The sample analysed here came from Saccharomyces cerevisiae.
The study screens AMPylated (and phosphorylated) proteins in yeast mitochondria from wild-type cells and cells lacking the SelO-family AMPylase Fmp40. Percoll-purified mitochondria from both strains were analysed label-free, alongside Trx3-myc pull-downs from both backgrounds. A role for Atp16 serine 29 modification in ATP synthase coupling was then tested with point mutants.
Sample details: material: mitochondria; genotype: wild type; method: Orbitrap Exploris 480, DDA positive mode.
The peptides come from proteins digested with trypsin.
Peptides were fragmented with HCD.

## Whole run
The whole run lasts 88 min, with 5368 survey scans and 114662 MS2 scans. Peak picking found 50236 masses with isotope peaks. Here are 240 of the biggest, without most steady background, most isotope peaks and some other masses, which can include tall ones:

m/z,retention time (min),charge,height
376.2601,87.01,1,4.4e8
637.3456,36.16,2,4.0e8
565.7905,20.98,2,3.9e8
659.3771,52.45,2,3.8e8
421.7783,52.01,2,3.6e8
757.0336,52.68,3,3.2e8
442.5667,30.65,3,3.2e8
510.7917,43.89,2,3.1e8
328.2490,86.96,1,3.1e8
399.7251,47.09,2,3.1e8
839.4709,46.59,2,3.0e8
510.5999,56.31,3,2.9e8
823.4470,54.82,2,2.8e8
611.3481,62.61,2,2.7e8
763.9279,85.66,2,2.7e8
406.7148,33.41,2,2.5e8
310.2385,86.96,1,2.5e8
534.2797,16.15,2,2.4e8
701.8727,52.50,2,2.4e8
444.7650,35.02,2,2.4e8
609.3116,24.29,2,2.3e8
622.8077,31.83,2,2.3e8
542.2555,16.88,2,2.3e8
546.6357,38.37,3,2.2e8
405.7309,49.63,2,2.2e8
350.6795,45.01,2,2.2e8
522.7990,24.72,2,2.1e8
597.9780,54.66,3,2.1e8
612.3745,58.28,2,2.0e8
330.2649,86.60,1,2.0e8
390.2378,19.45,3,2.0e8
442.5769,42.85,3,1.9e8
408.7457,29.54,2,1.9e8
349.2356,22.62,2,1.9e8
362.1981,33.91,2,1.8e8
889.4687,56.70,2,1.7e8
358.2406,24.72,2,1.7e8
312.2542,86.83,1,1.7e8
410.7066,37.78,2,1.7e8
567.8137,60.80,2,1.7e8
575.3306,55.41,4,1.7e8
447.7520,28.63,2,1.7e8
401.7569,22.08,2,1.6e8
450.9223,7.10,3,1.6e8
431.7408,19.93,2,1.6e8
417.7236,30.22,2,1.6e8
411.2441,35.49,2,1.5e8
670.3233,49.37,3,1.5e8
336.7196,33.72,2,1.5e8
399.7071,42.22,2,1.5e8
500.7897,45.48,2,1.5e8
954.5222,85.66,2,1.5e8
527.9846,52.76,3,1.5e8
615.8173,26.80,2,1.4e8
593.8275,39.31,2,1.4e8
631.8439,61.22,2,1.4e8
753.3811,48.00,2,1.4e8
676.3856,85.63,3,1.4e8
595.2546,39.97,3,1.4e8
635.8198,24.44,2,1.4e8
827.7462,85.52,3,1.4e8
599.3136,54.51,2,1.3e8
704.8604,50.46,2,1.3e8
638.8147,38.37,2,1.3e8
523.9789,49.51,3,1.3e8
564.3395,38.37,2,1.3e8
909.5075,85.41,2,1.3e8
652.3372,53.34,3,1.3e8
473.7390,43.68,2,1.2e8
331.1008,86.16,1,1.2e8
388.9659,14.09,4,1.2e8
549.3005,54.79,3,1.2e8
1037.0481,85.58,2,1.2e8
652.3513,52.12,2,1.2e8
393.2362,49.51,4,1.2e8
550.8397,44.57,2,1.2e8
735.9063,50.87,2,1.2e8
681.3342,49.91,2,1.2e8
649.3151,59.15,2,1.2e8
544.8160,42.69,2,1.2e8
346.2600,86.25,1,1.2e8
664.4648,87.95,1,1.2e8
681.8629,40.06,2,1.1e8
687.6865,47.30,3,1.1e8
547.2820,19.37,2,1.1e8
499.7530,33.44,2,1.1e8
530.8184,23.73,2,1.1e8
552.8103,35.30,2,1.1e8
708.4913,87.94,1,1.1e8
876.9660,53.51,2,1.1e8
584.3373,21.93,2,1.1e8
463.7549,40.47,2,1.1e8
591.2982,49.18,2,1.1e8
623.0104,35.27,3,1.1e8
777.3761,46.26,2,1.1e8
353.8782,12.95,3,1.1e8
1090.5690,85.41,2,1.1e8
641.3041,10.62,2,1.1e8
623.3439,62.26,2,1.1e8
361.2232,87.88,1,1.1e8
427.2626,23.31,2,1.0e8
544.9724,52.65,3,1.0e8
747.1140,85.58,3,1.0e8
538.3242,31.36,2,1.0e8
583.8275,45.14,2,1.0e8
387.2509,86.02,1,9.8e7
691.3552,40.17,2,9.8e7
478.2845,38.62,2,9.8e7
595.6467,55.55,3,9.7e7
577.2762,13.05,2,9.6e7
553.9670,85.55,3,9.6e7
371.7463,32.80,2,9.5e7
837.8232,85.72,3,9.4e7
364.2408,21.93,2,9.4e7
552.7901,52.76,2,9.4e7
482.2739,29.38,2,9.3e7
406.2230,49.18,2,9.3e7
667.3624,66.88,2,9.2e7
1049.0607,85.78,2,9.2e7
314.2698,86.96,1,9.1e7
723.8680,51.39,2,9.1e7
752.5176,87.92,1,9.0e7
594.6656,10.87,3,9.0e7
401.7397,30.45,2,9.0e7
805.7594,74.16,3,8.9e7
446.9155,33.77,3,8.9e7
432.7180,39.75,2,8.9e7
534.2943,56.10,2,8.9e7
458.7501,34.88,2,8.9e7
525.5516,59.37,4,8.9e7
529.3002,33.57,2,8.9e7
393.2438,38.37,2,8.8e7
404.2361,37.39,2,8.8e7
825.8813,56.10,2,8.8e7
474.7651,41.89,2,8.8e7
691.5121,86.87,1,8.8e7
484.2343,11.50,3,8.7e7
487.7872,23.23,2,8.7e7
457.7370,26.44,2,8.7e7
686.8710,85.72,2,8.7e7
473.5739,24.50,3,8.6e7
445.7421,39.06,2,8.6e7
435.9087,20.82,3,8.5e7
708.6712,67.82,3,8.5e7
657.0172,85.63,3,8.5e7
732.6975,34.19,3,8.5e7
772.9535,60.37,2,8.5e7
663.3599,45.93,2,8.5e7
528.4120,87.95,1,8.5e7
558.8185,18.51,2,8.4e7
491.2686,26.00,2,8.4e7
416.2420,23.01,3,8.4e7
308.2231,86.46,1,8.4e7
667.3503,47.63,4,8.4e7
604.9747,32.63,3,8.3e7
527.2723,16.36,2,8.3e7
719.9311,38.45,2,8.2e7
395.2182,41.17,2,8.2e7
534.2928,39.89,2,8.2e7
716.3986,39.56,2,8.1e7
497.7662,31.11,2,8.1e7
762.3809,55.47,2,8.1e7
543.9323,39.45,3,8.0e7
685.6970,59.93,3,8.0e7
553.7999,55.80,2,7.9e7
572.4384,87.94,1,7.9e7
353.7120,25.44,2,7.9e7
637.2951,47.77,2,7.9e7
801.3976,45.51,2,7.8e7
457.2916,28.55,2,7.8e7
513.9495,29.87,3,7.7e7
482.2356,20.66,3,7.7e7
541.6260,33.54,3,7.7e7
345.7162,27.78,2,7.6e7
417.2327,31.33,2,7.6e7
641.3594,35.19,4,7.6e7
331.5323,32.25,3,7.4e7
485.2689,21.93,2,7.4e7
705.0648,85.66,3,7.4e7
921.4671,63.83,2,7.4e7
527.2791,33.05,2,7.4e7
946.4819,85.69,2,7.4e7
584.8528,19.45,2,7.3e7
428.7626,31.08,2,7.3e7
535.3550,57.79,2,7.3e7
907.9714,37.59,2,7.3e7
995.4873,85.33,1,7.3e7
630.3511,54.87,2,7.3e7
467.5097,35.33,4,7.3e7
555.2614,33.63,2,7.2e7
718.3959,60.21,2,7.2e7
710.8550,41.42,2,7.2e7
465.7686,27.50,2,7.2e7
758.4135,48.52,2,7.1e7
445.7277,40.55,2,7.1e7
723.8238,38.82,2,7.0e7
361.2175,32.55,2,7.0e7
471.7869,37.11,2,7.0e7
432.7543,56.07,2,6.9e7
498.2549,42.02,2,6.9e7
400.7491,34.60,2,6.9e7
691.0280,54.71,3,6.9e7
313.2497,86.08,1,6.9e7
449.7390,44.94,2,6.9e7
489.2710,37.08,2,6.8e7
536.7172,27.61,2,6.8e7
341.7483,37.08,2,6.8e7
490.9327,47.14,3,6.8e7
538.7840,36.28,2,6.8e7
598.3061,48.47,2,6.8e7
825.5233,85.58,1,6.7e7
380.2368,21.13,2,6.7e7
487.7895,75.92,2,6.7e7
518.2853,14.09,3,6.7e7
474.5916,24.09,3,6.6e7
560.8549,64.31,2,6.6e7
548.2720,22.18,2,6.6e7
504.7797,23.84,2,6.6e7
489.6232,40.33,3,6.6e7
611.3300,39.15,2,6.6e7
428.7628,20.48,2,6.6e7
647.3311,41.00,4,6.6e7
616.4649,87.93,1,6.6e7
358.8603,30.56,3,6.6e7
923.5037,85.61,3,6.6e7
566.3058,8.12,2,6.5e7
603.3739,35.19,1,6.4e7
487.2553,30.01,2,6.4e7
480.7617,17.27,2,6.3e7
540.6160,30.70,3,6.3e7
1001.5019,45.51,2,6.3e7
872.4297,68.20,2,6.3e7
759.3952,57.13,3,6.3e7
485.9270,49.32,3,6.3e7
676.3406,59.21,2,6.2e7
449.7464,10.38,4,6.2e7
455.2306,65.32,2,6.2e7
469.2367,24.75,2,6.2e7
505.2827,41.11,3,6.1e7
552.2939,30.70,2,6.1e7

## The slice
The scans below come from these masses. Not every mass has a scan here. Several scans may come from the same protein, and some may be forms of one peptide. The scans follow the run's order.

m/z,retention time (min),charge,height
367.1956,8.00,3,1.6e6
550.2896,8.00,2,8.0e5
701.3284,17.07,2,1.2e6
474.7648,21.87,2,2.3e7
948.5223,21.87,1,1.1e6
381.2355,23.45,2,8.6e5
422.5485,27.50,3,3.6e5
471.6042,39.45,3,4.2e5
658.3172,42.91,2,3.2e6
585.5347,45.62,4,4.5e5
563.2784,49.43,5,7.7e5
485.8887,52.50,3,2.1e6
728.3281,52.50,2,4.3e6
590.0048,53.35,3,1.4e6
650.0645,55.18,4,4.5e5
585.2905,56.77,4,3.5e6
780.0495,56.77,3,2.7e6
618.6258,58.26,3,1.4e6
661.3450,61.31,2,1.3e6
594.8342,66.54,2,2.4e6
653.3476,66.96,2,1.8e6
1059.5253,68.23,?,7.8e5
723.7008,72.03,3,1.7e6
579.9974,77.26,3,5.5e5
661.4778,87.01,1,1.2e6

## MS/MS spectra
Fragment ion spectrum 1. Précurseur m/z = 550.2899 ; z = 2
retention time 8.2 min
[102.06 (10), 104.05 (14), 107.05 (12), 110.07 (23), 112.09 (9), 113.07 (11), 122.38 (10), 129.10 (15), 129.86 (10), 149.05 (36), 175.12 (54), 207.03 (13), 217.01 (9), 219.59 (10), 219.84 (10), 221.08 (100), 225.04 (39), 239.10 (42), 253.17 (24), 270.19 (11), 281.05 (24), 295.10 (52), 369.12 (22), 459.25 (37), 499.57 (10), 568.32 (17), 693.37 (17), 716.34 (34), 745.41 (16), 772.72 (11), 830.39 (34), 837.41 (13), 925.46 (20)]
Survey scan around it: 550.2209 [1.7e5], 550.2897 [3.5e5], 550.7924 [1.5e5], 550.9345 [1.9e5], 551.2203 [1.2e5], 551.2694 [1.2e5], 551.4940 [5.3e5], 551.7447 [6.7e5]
What each peak is: [(102.06, "imm. E"), (104.05, "imm. M"), (112.09, "imm. R-NH3"), (175.12, "y1"), (253.17, "b2-NH3"), (270.19, "b2"), (568.32, "b5"), (716.34, "y6"), (830.39, "y7"), (925.46, "b8")]
Best candidate: LRNPSPMER
ID confidence: 99%
Source protein: Meiotic sister-chromatid recombination protein 6, mitochondrial (MSC6, Q08818)

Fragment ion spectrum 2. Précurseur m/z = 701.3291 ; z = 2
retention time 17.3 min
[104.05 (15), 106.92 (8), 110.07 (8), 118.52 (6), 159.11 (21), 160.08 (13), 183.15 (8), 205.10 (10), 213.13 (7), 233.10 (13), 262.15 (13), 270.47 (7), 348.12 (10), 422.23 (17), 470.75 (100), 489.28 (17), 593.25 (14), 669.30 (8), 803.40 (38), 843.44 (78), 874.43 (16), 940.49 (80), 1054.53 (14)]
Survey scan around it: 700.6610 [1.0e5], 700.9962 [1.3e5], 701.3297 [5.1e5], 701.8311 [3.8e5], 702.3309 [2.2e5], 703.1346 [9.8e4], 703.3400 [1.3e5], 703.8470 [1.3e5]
What each peak is: [(104.05, "imm. M"), (205.10, "a2"), (233.10, "b2"), (348.12, "b3"), (422.23, "y8^2"), (470.75, "y9^2"), (489.28, "y5"), (843.44, "y8"), (940.49, "y9"), (1054.53, "y10")]
Best candidate: MTDNPPQEGLSGR
ID confidence: 90%
Source protein: Mitochondrial FAD-linked sulfhydryl oxidase ERV1 (ERV1, P27882)

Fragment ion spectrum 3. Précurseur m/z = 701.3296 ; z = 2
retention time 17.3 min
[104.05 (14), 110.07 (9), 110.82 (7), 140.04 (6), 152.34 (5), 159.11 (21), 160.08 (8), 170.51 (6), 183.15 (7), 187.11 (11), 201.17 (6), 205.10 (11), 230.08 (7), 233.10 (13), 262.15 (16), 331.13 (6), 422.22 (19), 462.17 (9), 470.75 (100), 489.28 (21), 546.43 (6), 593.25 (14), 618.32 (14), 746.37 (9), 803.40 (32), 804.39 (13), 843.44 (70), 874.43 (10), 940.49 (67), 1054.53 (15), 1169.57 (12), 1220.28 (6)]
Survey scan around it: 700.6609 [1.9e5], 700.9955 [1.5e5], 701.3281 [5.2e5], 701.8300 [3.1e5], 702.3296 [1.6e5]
The same precursor as scan 2 and at about the same time. The peaks in common include scan 2's b2, y5, y8, y8^2, y9, y9^2 and y10.
What each peak is: [(104.05, "imm. M"), (205.10, "a2"), (230.08, "internal-DN"), (233.10, "b2"), (331.13, "internal-TDN"), (422.22, "y8^2"), (462.17, "b4"), (470.75, "y9^2"), (489.28, "y5"), (618.32, "y6"), (843.44, "y8"), (940.49, "y9"), (1054.53, "y10"), (1169.57, "y11")]
Best candidate: MTDNPPQEGLSGR
ID confidence: 99%
Source protein: Mitochondrial FAD-linked sulfhydryl oxidase ERV1 (ERV1, P27882)

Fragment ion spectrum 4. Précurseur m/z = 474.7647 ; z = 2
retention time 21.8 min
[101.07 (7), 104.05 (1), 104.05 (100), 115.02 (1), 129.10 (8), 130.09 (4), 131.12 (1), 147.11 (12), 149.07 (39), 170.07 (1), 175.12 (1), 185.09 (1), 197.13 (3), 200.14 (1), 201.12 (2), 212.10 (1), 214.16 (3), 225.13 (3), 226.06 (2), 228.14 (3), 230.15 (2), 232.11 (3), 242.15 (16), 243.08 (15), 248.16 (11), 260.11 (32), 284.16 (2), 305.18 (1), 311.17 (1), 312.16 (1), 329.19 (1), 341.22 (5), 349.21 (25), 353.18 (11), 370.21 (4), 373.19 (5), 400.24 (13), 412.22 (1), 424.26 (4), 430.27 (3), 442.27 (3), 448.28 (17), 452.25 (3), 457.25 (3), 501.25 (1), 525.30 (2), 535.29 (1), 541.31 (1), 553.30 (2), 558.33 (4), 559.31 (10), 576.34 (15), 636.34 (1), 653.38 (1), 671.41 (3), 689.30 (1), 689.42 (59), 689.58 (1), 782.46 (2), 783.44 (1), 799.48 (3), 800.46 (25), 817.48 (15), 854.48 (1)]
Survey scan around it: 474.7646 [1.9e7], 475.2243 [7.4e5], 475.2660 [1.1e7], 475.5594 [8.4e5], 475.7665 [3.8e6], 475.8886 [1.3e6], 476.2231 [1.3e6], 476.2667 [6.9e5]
What each peak is: [(101.07, "imm. Q"), (104.05, "imm. M"), (129.10, "y1-H2O"), (130.09, "y1-NH3"), (147.11, "y1"), (200.14, "internal-QV-CO"), (201.12, "internal-VT"), (214.16, "internal-QL-CO"), (228.14, "internal-QV"), (230.15, "y2-H2O"), (232.11, "a2"), (242.15, "internal-QL"), (243.08, "b2-NH3"), (248.16, "y2"), (260.11, "b2"), (311.17, "internal-QVT-H2O"), (329.19, "internal-QVT"), (341.22, "internal-LQV"), (349.21, "y3"), (370.21, "internal-QLQ"), (373.19, "b3"), (400.24, "y7-H2O^2"), (430.27, "y4-H2O"), (442.27, "internal-LQVT"), (448.28, "y4"), (501.25, "b4"), (558.33, "y5-H2O"), (559.31, "y5-NH3"), (576.34, "y5"), (671.41, "y6-H2O"), (689.42, "y6"), (799.48, "y7-H2O"), (800.46, "y7-NH3"), (817.48, "y7")]
Best candidate: MQLQVTTK
ID confidence: 99%
Source protein: Mitochondrial 2-oxodicarboxylate carrier 1 (ODC1, Q03028)

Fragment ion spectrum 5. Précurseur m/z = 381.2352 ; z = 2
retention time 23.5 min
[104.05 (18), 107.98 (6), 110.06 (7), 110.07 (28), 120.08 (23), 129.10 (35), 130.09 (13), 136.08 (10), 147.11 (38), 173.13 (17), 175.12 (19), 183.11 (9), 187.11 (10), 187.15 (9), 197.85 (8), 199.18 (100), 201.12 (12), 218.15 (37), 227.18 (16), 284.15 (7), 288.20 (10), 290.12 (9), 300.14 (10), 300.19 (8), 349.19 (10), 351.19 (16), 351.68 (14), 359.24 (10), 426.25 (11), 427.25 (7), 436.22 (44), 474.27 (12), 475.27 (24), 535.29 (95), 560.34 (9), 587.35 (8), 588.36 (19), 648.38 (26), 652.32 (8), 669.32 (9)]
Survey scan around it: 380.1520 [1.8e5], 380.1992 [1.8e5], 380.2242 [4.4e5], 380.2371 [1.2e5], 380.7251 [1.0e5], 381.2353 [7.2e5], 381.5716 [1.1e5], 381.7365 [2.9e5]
What each peak is: [(104.05, "imm. M"), (129.10, "y1-H2O"), (130.09, "y1-NH3"), (147.11, "y1"), (187.11, "internal-VS"), (199.18, "a2"), (201.12, "y2-NH3"), (218.15, "y2"), (227.18, "b2"), (290.12, "internal-SMA"), (300.19, "internal-IVS"), (349.19, "y3"), (436.22, "y4"), (535.29, "y5"), (648.38, "y6")]
Best candidate: IIVSMAK
ID confidence: 99%
Source protein: S-methyl-5'-thioadenosine phosphorylase (MEU1, Q07938)

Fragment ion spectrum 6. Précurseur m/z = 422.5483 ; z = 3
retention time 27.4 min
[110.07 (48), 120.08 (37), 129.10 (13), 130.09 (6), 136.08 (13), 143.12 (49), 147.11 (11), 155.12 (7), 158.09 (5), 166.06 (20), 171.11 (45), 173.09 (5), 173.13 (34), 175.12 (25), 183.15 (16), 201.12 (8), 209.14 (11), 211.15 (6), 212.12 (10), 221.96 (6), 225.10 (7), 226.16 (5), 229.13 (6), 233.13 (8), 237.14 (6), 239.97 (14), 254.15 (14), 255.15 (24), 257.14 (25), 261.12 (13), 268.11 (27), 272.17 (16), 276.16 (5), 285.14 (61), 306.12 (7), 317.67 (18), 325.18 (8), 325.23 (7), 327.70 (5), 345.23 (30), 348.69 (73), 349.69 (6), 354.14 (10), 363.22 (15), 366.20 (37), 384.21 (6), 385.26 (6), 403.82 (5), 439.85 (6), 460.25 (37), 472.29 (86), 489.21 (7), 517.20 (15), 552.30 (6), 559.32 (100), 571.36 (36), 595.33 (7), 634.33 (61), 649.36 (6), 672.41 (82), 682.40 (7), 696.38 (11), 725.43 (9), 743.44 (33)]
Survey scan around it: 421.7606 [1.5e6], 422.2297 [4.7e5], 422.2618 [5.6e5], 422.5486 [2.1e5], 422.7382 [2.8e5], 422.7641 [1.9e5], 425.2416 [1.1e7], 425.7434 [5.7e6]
What each peak is: [(110.07, "imm. H"), (129.10, "y1-H2O"), (130.09, "y1-NH3"), (136.08, "imm. Y"), (147.11, "y1"), (225.10, "b2"), (276.16, "y2"), (325.18, "y5^2"), (354.14, "b3"), (489.21, "a4"), (517.20, "b4"), (552.30, "y4"), (649.36, "y5")]
Best candidate: HSEYVPYIEK selected as M+1
ID confidence: 80%
Source protein: Meiotic sister-chromatid recombination protein 6, mitochondrial (MSC6, Q08818), if the peptide is right

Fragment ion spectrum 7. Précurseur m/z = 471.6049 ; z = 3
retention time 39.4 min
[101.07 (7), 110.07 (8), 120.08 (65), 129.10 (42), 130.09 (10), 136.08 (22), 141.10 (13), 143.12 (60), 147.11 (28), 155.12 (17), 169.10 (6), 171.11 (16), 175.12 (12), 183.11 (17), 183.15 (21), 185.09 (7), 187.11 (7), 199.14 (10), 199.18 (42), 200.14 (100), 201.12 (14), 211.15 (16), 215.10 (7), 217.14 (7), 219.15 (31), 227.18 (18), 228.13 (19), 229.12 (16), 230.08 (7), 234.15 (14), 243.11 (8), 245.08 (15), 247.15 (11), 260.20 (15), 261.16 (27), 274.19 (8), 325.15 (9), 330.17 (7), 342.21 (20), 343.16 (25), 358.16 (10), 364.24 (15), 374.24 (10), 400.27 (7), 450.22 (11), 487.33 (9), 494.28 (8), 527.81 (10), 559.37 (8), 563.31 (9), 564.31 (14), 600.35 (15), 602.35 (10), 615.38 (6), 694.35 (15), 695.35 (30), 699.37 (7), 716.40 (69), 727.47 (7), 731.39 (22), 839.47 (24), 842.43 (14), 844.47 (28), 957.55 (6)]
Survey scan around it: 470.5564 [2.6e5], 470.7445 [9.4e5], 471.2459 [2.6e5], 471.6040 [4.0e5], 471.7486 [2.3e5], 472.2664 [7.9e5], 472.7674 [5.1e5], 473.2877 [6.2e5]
What each peak is: [(143.12, "a2"), (171.11, "b2"), (175.12, "y1"), (400.27, "y3"), (527.81, "y9^2"), (600.35, "y5"), (731.39, "y6"), (844.47, "y7"), (957.55, "y8")]
Best candidate: GITSPILMEAPKR
ID confidence: 99%
Source protein: Mitochondrial 2-oxodicarboxylate carrier 1 (ODC1, Q03028)

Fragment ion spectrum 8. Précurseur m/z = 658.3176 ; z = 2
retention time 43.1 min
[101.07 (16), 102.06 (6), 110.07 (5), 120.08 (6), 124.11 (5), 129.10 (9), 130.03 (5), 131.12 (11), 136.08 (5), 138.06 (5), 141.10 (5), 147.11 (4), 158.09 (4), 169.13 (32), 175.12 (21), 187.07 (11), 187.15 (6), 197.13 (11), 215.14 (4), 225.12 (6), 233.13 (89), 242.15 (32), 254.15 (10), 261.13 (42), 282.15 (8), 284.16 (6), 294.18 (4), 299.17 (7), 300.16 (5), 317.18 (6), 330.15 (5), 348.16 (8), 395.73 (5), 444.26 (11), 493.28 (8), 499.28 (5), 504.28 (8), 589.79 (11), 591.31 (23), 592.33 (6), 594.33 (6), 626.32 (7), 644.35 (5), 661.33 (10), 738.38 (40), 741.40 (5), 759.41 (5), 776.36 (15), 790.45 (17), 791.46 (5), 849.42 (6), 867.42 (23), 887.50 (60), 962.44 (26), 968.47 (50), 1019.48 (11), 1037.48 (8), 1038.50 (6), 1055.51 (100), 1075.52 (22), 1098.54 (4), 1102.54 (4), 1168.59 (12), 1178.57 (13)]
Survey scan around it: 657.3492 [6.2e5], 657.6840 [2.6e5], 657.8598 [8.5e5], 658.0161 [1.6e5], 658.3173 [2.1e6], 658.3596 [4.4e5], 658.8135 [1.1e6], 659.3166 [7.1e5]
What each peak is: [(102.06, "imm. E"), (120.08, "imm. F"), (158.09, "y1-NH3"), (175.12, "y1"), (197.13, "b2-CH4SO"), (233.13, "a2"), (261.13, "b2"), (284.16, "b3-CH4SO"), (330.15, "b3-H2O"), (348.16, "b3"), (504.28, "y4"), (591.31, "y5"), (626.32, "prec-CH4SO^2"), (738.38, "y6"), (849.42, "y7-H2O"), (867.42, "y7"), (968.47, "y8"), (1055.51, "y9"), (1168.59, "y10")]
Best candidate: M(+15.99)LSTEFSSLER
ID confidence: 99%
Source protein: Meiotic sister-chromatid recombination protein 6, mitochondrial (MSC6, Q08818)

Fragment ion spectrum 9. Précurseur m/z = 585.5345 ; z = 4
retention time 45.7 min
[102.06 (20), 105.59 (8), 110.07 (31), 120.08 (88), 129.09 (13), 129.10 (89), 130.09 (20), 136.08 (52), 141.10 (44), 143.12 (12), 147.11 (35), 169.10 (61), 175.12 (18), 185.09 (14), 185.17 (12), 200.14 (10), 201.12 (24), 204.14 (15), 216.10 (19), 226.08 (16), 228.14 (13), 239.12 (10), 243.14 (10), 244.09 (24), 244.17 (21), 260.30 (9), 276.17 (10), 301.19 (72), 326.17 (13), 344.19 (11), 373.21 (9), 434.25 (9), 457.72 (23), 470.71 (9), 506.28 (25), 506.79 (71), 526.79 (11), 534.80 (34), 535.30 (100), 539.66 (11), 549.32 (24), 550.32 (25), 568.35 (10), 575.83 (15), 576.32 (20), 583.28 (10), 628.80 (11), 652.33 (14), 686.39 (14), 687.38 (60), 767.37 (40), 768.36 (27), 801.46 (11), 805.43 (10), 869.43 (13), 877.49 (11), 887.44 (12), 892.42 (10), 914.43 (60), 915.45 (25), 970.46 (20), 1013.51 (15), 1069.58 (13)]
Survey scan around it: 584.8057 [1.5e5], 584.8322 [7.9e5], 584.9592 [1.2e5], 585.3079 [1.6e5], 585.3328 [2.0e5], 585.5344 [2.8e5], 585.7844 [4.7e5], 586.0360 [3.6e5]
What each peak is: [(102.06, "imm. E"), (120.08, "imm. F"), (129.10, "y1-H2O"), (130.09, "y1-NH3"), (147.11, "y1"), (216.10, "a2"), (226.08, "b2-H2O"), (243.14, "b4^2"), (244.09, "b2"), (373.21, "y3-NH3"), (457.72, "y7^2"), (628.80, "y10^2"), (652.33, "y5"), (767.37, "y6"), (892.42, "y15^2"), (914.43, "y7"), (970.46, "b9"), (1013.51, "y8")]
Best candidate: NELKAPDSDINEVFN(+0.98)DFKDK
ID confidence: 90%
Source protein: Meiotic sister-chromatid recombination protein 6, mitochondrial (MSC6, Q08818)

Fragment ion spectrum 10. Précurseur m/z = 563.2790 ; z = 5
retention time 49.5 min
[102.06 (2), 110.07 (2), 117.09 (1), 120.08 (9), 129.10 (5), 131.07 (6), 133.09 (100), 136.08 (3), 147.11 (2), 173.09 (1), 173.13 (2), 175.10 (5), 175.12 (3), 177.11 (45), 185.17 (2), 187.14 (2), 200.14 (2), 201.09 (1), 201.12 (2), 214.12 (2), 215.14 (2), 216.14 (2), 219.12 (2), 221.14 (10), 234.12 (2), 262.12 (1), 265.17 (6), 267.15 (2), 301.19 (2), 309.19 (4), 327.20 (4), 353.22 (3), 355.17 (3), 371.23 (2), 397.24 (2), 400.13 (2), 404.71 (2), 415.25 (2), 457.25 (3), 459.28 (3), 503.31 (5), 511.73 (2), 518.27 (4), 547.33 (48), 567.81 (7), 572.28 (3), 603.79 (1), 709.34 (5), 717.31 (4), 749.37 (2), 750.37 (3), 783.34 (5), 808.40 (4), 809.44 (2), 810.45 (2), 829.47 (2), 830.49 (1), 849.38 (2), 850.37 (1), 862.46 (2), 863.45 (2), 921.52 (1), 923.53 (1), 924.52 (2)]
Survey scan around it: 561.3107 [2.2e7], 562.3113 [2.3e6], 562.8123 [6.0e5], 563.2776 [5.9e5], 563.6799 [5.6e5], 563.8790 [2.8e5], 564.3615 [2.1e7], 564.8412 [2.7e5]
What each peak is: [(102.06, "imm. E"), (110.07, "imm. H"), (173.09, "b3^2"), (175.12, "y1"), (216.14, "b2"), (355.17, "y6^2"), (404.71, "y7^2"), (457.25, "y4"), (511.73, "b9^2"), (518.27, "y9^2"), (567.81, "y10^2"), (572.28, "y5"), (603.79, "b11^2"), (709.34, "y6"), (717.31, "b6"), (783.34, "b14^2"), (808.40, "y7")]
Best candidate: SKEQEDPHAIAEDDIVNIVHDAPNR
ID confidence: 90%
Source protein: Mitochondrial membrane protein FMP33 (FMP33, P46998)

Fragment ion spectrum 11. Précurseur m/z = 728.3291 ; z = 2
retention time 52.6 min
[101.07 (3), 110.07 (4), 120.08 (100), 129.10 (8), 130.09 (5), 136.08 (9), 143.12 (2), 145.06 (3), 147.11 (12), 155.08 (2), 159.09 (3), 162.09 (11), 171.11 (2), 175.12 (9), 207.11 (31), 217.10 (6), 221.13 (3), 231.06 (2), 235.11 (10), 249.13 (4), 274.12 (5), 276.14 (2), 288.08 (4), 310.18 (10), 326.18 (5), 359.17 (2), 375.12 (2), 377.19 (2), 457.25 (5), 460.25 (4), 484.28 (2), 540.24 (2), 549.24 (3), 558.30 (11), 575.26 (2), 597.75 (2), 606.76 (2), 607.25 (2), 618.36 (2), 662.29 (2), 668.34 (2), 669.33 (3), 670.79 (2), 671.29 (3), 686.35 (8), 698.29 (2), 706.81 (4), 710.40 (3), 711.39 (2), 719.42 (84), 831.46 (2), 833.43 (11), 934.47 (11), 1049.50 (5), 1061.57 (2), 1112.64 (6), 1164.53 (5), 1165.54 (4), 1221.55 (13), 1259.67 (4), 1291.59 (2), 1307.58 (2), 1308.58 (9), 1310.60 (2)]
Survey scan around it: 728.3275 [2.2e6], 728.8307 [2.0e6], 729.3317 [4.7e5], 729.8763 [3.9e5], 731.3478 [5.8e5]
What each peak is: [(101.07, "imm. Q"), (120.08, "imm. F"), (129.10, "y1-H2O"), (130.09, "y1-NH3"), (136.08, "imm. Y"), (145.06, "internal-SG"), (147.11, "y1"), (207.11, "a2"), (217.10, "b2-H2O"), (221.13, "internal-TF-CO"), (231.06, "internal-N(+0.98)D"), (235.11, "b2"), (249.13, "internal-TF"), (274.12, "b3-H2O"), (276.14, "internal-FQ"), (288.08, "internal-GN(+0.98)D"), (310.18, "y2"), (359.17, "internal-TFQ-H2O"), (375.12, "internal-SGN(+0.98)D"), (377.19, "internal-TFQ"), (457.25, "y3"), (558.30, "y4"), (668.34, "y5-H2O"), (669.33, "y5-NH3"), (686.35, "y5"), (833.43, "y6"), (934.47, "y7"), (1049.50, "y8"), (1164.53, "y9"), (1221.55, "y10"), (1308.58, "y11")]
Best candidate: FSGN(+0.98)DTFQTFYK
ID confidence: 99%
Source protein: Mitochondrial 2-oxodicarboxylate carrier 1 (ODC1, Q03028)

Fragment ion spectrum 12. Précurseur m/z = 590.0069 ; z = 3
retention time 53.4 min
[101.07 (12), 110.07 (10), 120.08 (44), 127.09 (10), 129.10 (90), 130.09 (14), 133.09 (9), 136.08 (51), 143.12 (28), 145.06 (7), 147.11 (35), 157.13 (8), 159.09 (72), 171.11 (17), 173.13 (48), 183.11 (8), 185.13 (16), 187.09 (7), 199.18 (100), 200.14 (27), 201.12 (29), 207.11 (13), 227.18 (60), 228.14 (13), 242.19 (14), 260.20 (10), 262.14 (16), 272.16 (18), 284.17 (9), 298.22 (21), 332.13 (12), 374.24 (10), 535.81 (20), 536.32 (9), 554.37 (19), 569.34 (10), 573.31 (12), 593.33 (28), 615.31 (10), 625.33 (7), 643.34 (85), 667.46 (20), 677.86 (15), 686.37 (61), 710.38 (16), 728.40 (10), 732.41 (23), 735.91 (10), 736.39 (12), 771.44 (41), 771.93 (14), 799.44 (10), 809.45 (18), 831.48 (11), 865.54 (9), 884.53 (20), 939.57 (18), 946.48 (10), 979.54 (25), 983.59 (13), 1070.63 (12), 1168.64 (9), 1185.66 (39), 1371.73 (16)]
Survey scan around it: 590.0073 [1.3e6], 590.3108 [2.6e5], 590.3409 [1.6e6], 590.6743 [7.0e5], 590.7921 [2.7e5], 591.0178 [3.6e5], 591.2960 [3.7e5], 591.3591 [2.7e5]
What each peak is: [(129.10, "y1-H2O"), (130.09, "y1-NH3"), (143.12, "internal-AV-CO"), (147.11, "y1"), (157.13, "internal-LA-CO"), (159.09, "imm. W"), (171.11, "internal-AV"), (185.13, "internal-LA"), (199.18, "a2"), (200.14, "internal-NI-CO"), (227.18, "b2"), (228.14, "internal-NI"), (242.19, "y2-H2O"), (260.20, "y2"), (298.22, "b3"), (374.24, "y3"), (535.81, "y10^2"), (593.33, "y11^2"), (625.33, "y6-H2O"), (643.34, "y6"), (677.86, "y12-NH3^2"), (686.37, "y12^2"), (735.91, "y13^2"), (771.44, "y7"), (884.53, "y8"), (983.59, "y9"), (1070.63, "y10"), (1168.64, "y11-NH3"), (1185.66, "y11"), (1371.73, "y12")]
Best candidate: ILAVWN(+0.98)SVIKPGDNIK
ID confidence: 99%
Source protein: Meiotic sister-chromatid recombination protein 6, mitochondrial (MSC6, Q08818)

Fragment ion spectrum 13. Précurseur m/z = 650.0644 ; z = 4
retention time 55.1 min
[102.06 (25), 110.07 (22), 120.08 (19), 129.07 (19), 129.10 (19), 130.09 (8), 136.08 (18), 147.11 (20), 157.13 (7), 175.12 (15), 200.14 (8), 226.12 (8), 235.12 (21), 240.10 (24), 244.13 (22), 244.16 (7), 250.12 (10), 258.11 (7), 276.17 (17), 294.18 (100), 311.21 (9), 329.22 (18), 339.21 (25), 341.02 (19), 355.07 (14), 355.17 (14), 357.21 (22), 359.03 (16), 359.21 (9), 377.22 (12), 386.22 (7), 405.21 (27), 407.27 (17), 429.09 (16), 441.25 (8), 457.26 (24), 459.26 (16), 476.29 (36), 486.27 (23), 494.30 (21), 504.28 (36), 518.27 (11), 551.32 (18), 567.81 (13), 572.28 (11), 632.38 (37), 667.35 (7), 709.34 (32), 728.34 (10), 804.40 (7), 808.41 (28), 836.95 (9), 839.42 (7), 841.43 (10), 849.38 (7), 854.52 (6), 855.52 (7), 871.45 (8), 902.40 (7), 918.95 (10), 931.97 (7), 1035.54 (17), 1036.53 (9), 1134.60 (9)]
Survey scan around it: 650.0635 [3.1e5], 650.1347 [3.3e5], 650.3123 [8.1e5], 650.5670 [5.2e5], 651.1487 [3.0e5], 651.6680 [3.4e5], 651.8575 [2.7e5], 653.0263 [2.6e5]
Against scan 10, this peptide measures about 215.13 Da lighter. Recurring here: scan 10's y1, y4, y5, y6, y6^2, y7, y9^2 and y10^2.
What each peak is: [(102.06, "a1"), (110.07, "imm. H"), (175.12, "y1"), (240.10, "b2-H2O"), (258.11, "b2"), (355.17, "y6^2"), (386.22, "y3"), (457.26, "y4"), (518.27, "y9^2"), (567.81, "y10^2"), (572.28, "y5"), (709.34, "y6"), (808.41, "y7"), (839.42, "y15^2"), (902.40, "b8-H2O"), (1035.54, "y9"), (1134.60, "y10")]
Best candidate: EQEDPHAIAEDDIVNIVHDAPNR
ID confidence: 90%
Source protein: Mitochondrial membrane protein FMP33 (FMP33, P46998)

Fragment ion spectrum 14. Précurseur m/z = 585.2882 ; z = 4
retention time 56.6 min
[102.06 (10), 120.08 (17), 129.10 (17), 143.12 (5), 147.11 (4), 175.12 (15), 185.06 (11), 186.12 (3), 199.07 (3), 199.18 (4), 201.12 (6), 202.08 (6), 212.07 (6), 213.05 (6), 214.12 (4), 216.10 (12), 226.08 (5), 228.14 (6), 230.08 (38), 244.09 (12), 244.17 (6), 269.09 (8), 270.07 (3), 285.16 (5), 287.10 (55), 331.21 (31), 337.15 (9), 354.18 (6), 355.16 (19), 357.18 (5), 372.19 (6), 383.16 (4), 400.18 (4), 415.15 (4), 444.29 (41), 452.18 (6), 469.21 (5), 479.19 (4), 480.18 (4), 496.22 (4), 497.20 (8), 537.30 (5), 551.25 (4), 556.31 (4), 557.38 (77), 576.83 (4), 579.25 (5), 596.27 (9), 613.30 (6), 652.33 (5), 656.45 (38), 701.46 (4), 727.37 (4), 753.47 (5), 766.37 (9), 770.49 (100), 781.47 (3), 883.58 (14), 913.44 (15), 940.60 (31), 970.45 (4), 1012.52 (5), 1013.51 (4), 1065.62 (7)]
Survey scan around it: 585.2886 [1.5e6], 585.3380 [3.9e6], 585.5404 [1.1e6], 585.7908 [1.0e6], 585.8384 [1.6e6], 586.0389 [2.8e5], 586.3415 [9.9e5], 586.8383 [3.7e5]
Relative to scan 9, the neutral mass is about 0.99 Da lighter. The peaks in common include scan 9's b2, b9, y1 and y5. Moved by the same mass: that scan's y6 to 766.37, y7 to 913.44, y8 to 1012.52.
What each peak is: [(102.06, "imm. E"), (120.08, "imm. F"), (129.10, "y1-H2O"), (147.11, "y1"), (216.10, "a2"), (226.08, "b2-H2O"), (244.09, "b2"), (357.18, "b3"), (537.30, "y4"), (556.31, "b5"), (652.33, "y5"), (766.37, "y6"), (913.44, "y7"), (970.45, "b9"), (1012.52, "y8")]
Best candidate: NELKAPDSDINEVFNDFKDK
ID confidence: 90%
Source protein: Meiotic sister-chromatid recombination protein 6, mitochondrial (MSC6, Q08818)

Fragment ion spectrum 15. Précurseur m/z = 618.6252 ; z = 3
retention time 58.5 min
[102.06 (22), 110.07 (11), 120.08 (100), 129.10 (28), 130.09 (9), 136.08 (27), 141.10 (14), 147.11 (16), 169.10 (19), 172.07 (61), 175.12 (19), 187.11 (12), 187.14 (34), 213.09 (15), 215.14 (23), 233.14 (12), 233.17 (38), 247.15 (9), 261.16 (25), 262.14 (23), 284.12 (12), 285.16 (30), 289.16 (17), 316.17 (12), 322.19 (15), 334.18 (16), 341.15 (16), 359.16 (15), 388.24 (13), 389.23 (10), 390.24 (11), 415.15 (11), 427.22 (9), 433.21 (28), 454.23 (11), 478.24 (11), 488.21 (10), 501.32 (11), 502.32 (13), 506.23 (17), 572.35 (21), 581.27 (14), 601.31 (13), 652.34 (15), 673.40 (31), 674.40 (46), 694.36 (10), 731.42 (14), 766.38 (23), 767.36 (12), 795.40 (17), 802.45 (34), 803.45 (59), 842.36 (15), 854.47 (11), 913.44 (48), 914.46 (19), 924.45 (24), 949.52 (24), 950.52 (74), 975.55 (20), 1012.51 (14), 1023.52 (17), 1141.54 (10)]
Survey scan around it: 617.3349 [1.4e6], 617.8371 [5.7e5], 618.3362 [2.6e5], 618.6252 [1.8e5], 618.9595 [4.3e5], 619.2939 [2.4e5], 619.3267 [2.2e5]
Compared with scan 14, the neutral mass is about 484.27 Da lighter. The peaks in common include scan 14's y1, y5, y6, y7 and y8.
What each peak is: [(102.06, "imm. E"), (120.08, "imm. F"), (129.10, "y1-H2O"), (130.09, "y1-NH3"), (141.10, "a2"), (147.11, "y1"), (169.10, "b2"), (187.11, "y3-NH3^2"), (262.14, "y2"), (284.12, "b3"), (390.24, "y3"), (415.15, "internal-PDSD"), (506.23, "internal-DFKD"), (581.27, "b6-H2O"), (652.34, "y5"), (766.38, "y6"), (842.36, "b8"), (913.44, "y7"), (1012.51, "y8")]
Best candidate: APDSDINEVFNDFKDK
ID confidence: 99%
Source protein: Meiotic sister-chromatid recombination protein 6, mitochondrial (MSC6, Q08818)
Likely co-fragmented peptide: GNIFETAIVGGR (2+, m/z 617.33): b2 172.07, y1 175.12, b3 285.16, y3 289.16, y5 501.32, y6 572.35, y7 673.40, y8 802.45, y9 949.52

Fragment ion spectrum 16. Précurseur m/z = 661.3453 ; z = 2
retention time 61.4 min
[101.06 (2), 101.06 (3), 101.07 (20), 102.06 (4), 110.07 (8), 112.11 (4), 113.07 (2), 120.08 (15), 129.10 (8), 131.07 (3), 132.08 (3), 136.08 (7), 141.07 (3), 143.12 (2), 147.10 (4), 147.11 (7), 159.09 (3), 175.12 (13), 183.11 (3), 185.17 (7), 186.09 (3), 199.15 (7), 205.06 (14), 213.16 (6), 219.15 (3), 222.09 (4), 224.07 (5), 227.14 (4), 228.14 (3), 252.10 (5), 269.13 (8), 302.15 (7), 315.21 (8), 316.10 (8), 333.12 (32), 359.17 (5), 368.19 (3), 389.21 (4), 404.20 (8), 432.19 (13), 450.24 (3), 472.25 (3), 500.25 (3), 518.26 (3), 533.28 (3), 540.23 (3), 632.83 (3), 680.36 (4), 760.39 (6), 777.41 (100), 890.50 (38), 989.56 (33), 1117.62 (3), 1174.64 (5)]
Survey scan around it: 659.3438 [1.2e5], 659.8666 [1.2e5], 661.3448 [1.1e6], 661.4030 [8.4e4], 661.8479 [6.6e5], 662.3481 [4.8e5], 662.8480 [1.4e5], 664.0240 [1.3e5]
What each peak is: [(101.07, "imm. Q"), (120.08, "imm. F"), (141.07, "b2-CH4SO"), (175.12, "y1"), (185.17, "internal-VL-CO"), (186.09, "internal-GQ"), (205.06, "b2"), (213.16, "internal-VL"), (228.14, "internal-QV"), (269.13, "b3-CH4SO"), (316.10, "b3-NH3"), (333.12, "b3"), (359.17, "internal-PFN"), (368.19, "b4-CH4SO"), (389.21, "y6^2"), (404.20, "a4"), (432.19, "b4"), (533.28, "y4"), (680.36, "y5"), (760.39, "y6-NH3"), (777.41, "y6"), (890.50, "y7"), (989.56, "y8"), (1117.62, "y9"), (1174.64, "y10")]
Best candidate: M(+15.99)GQVLPFNMIR
ID confidence: 99%
Source protein: Meiotic sister-chromatid recombination protein 6, mitochondrial (MSC6, Q08818)

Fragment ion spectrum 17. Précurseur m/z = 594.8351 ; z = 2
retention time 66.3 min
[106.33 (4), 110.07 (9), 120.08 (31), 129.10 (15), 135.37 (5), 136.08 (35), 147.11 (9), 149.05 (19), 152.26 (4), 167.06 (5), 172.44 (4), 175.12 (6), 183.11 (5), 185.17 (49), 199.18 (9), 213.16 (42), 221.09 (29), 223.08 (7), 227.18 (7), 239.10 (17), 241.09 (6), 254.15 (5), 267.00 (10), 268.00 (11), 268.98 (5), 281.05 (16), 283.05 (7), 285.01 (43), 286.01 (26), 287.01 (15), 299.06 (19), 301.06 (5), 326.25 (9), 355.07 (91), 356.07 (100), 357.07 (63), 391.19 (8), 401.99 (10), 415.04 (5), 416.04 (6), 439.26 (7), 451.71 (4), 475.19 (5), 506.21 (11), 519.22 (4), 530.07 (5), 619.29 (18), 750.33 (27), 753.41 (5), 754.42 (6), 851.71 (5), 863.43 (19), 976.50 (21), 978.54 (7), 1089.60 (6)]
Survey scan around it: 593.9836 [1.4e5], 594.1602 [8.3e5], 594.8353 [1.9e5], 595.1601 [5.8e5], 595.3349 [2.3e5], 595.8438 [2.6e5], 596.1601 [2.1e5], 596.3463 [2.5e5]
What each peak is: [(129.10, "y1-H2O"), (147.11, "y1"), (185.17, "a2"), (213.16, "b2"), (326.25, "b3"), (391.19, "y3"), (475.19, "internal-MLDD"), (506.21, "y4"), (619.29, "y5"), (750.33, "y6"), (863.43, "y7"), (976.50, "y8"), (1089.60, "y9")]
Best candidate: VLLLMLDDEK
ID confidence: 99%
Source protein: Meiotic sister-chromatid recombination protein 6, mitochondrial (MSC6, Q08818)

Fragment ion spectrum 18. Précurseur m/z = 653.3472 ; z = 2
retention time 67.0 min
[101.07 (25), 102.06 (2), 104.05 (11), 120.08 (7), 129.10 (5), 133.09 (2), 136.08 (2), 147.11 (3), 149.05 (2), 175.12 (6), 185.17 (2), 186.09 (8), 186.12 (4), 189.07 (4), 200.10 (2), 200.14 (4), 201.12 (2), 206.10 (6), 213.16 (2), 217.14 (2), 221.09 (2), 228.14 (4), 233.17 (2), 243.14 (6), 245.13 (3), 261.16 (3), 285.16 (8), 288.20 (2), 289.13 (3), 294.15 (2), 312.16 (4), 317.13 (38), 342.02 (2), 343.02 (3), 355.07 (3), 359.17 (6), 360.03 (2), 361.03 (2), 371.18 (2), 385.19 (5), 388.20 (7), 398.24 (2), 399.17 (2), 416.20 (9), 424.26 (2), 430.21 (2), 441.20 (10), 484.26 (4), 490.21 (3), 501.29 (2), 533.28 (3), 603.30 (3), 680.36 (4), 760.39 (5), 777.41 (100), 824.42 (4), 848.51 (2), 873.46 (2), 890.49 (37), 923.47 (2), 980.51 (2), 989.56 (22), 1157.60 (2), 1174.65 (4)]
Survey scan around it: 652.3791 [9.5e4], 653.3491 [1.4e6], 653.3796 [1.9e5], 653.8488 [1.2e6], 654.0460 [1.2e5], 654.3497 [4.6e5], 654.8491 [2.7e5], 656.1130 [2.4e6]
Against scan 16, the neutral mass is about 16.00 Da lighter. Shared peaks include that scan's y1, y4, y5, y6, y7, y8 and y10. Shifted by that mass: scan 16's b2 to 189.07, b3 to 317.13, b4 to 416.20.
What each peak is: [(101.07, "imm. Q"), (104.05, "imm. M"), (120.08, "imm. F"), (175.12, "y1"), (185.17, "internal-VL-CO"), (186.09, "internal-GQ"), (189.07, "b2"), (200.14, "internal-QV-CO"), (213.16, "internal-VL"), (228.14, "internal-QV"), (245.13, "internal-PF"), (285.16, "internal-GQV"), (288.20, "y2"), (289.13, "a3"), (317.13, "b3"), (359.17, "internal-PFN"), (388.20, "a4"), (398.24, "internal-GQVL"), (399.17, "b4-NH3"), (416.20, "b4"), (490.21, "internal-PFNM"), (533.28, "y4"), (603.30, "internal-PFNMI"), (680.36, "y5"), (760.39, "y6-NH3"), (777.41, "y6"), (873.46, "y7-NH3"), (890.49, "y7"), (989.56, "y8"), (1174.65, "y10")]
Best candidate: MGQVLPFNMIR
ID confidence: 99%
Source protein: Meiotic sister-chromatid recombination protein 6, mitochondrial (MSC6, Q08818)

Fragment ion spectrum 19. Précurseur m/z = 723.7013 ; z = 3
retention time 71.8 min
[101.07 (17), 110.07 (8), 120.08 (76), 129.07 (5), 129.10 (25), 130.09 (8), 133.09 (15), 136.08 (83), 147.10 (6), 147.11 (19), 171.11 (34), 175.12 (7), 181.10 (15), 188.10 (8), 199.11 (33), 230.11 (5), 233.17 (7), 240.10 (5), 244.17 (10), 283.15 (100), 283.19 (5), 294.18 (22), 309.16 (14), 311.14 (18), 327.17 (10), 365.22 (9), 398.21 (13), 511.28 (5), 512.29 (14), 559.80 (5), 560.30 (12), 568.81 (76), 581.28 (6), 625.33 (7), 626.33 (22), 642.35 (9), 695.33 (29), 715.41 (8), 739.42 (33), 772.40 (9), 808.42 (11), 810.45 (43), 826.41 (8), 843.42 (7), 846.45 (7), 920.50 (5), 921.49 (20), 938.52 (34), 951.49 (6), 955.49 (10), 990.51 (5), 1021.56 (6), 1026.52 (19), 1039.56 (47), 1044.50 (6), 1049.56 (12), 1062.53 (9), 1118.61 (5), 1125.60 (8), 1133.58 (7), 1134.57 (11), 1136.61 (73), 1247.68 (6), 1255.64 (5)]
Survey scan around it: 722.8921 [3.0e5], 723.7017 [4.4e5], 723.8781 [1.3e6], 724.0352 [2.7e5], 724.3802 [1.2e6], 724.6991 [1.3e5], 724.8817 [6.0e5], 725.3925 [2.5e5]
What each peak is: [(101.07, "imm. Q"), (120.08, "imm. F"), (175.12, "y1"), (188.10, "a2"), (581.28, "y4"), (695.33, "y5"), (808.42, "y6"), (955.49, "y7"), (1026.52, "y8"), (1044.50, "b9"), (1125.60, "y9")]
Best candidate: NTQQLSDKEVAFINQFMR
ID confidence: 90%
Source protein: Meiotic sister-chromatid recombination protein 6, mitochondrial (MSC6, Q08818)

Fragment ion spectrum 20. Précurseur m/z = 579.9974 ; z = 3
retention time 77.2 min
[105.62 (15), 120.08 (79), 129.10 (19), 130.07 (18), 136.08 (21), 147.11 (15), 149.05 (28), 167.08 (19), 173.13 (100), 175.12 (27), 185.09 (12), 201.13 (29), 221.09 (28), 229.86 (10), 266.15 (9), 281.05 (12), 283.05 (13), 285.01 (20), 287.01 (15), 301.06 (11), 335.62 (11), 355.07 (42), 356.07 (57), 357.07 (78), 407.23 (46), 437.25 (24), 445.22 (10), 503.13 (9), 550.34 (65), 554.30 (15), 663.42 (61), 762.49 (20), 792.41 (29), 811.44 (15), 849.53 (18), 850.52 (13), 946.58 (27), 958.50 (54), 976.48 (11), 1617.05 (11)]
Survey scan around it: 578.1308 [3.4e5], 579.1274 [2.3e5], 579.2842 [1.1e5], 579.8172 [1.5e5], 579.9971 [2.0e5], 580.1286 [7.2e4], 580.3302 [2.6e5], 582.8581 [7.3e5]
What each peak is: [(136.08, "imm. Y"), (175.12, "y1"), (437.25, "y3"), (550.34, "y4"), (663.42, "y5"), (762.49, "y6"), (792.41, "b6"), (849.53, "y7"), (946.58, "y8"), (958.50, "b8-H2O"), (976.48, "b8")]
Best candidate: KYNWSLPSVLLVYR
ID confidence: 99%
Source protein: Mitochondrial 2-oxodicarboxylate carrier 1 (ODC1, Q03028)

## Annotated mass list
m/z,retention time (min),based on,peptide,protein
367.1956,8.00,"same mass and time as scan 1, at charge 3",LRNPSPMER,MSC6
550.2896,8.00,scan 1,LRNPSPMER,MSC6
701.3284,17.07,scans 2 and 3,MTDNPPQEGLSGR,ERV1
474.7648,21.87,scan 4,MQLQVTTK,ODC1
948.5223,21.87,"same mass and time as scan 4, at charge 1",MQLQVTTK,ODC1
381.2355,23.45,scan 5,IIVSMAK,MEU1
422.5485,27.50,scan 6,HSEYVPYIEK selected as M+1 (uncertain),"MSC6, if the peptide is right"
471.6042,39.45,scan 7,GITSPILMEAPKR,ODC1
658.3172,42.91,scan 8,M(+15.99)LSTEFSSLER,MSC6
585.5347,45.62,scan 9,NELKAPDSDINEVFN(+0.98)DFKDK,MSC6
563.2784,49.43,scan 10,SKEQEDPHAIAEDDIVNIVHDAPNR,FMP33
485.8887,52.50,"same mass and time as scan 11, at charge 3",FSGN(+0.98)DTFQTFYK,ODC1
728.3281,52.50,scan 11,FSGN(+0.98)DTFQTFYK,ODC1
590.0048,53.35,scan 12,ILAVWN(+0.98)SVIKPGDNIK,MSC6
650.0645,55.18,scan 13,EQEDPHAIAEDDIVNIVHDAPNR,FMP33
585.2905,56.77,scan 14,NELKAPDSDINEVFNDFKDK,MSC6
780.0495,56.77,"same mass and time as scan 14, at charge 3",NELKAPDSDINEVFNDFKDK,MSC6
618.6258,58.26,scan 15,APDSDINEVFNDFKDK,MSC6
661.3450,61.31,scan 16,M(+15.99)GQVLPFNMIR,MSC6
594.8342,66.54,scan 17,VLLLMLDDEK,MSC6
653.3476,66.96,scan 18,MGQVLPFNMIR,MSC6
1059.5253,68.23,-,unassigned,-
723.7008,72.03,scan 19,NTQQLSDKEVAFINQFMR,MSC6
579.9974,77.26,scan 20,KYNWSLPSVLLVYR,ODC1
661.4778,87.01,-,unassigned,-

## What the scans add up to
- Scans 1, 8, 9, 12, 14, 15, 16, 17, 18 and 19: 8 peptides of Meiotic sister-chromatid recombination protein 6, mitochondrial (MSC6, Q08818). These scans cover residues 66-85, 93-101, 222-232, 234-244, 355-370, 444-453 and 644-661 of its 692 residues. Scan 6 may belong here too.
- Scans 4, 7, 11 and 20: 4 peptides of Mitochondrial 2-oxodicarboxylate carrier 1 (ODC1, Q03028). These scans cover residues 39-46, 83-95, 99-110 and 252-265 of its 310 residues.
- Scans 10 and 13: 2 peptides of Mitochondrial membrane protein FMP33 (FMP33, P46998). These scans cover residues 61-85 of its 180 residues.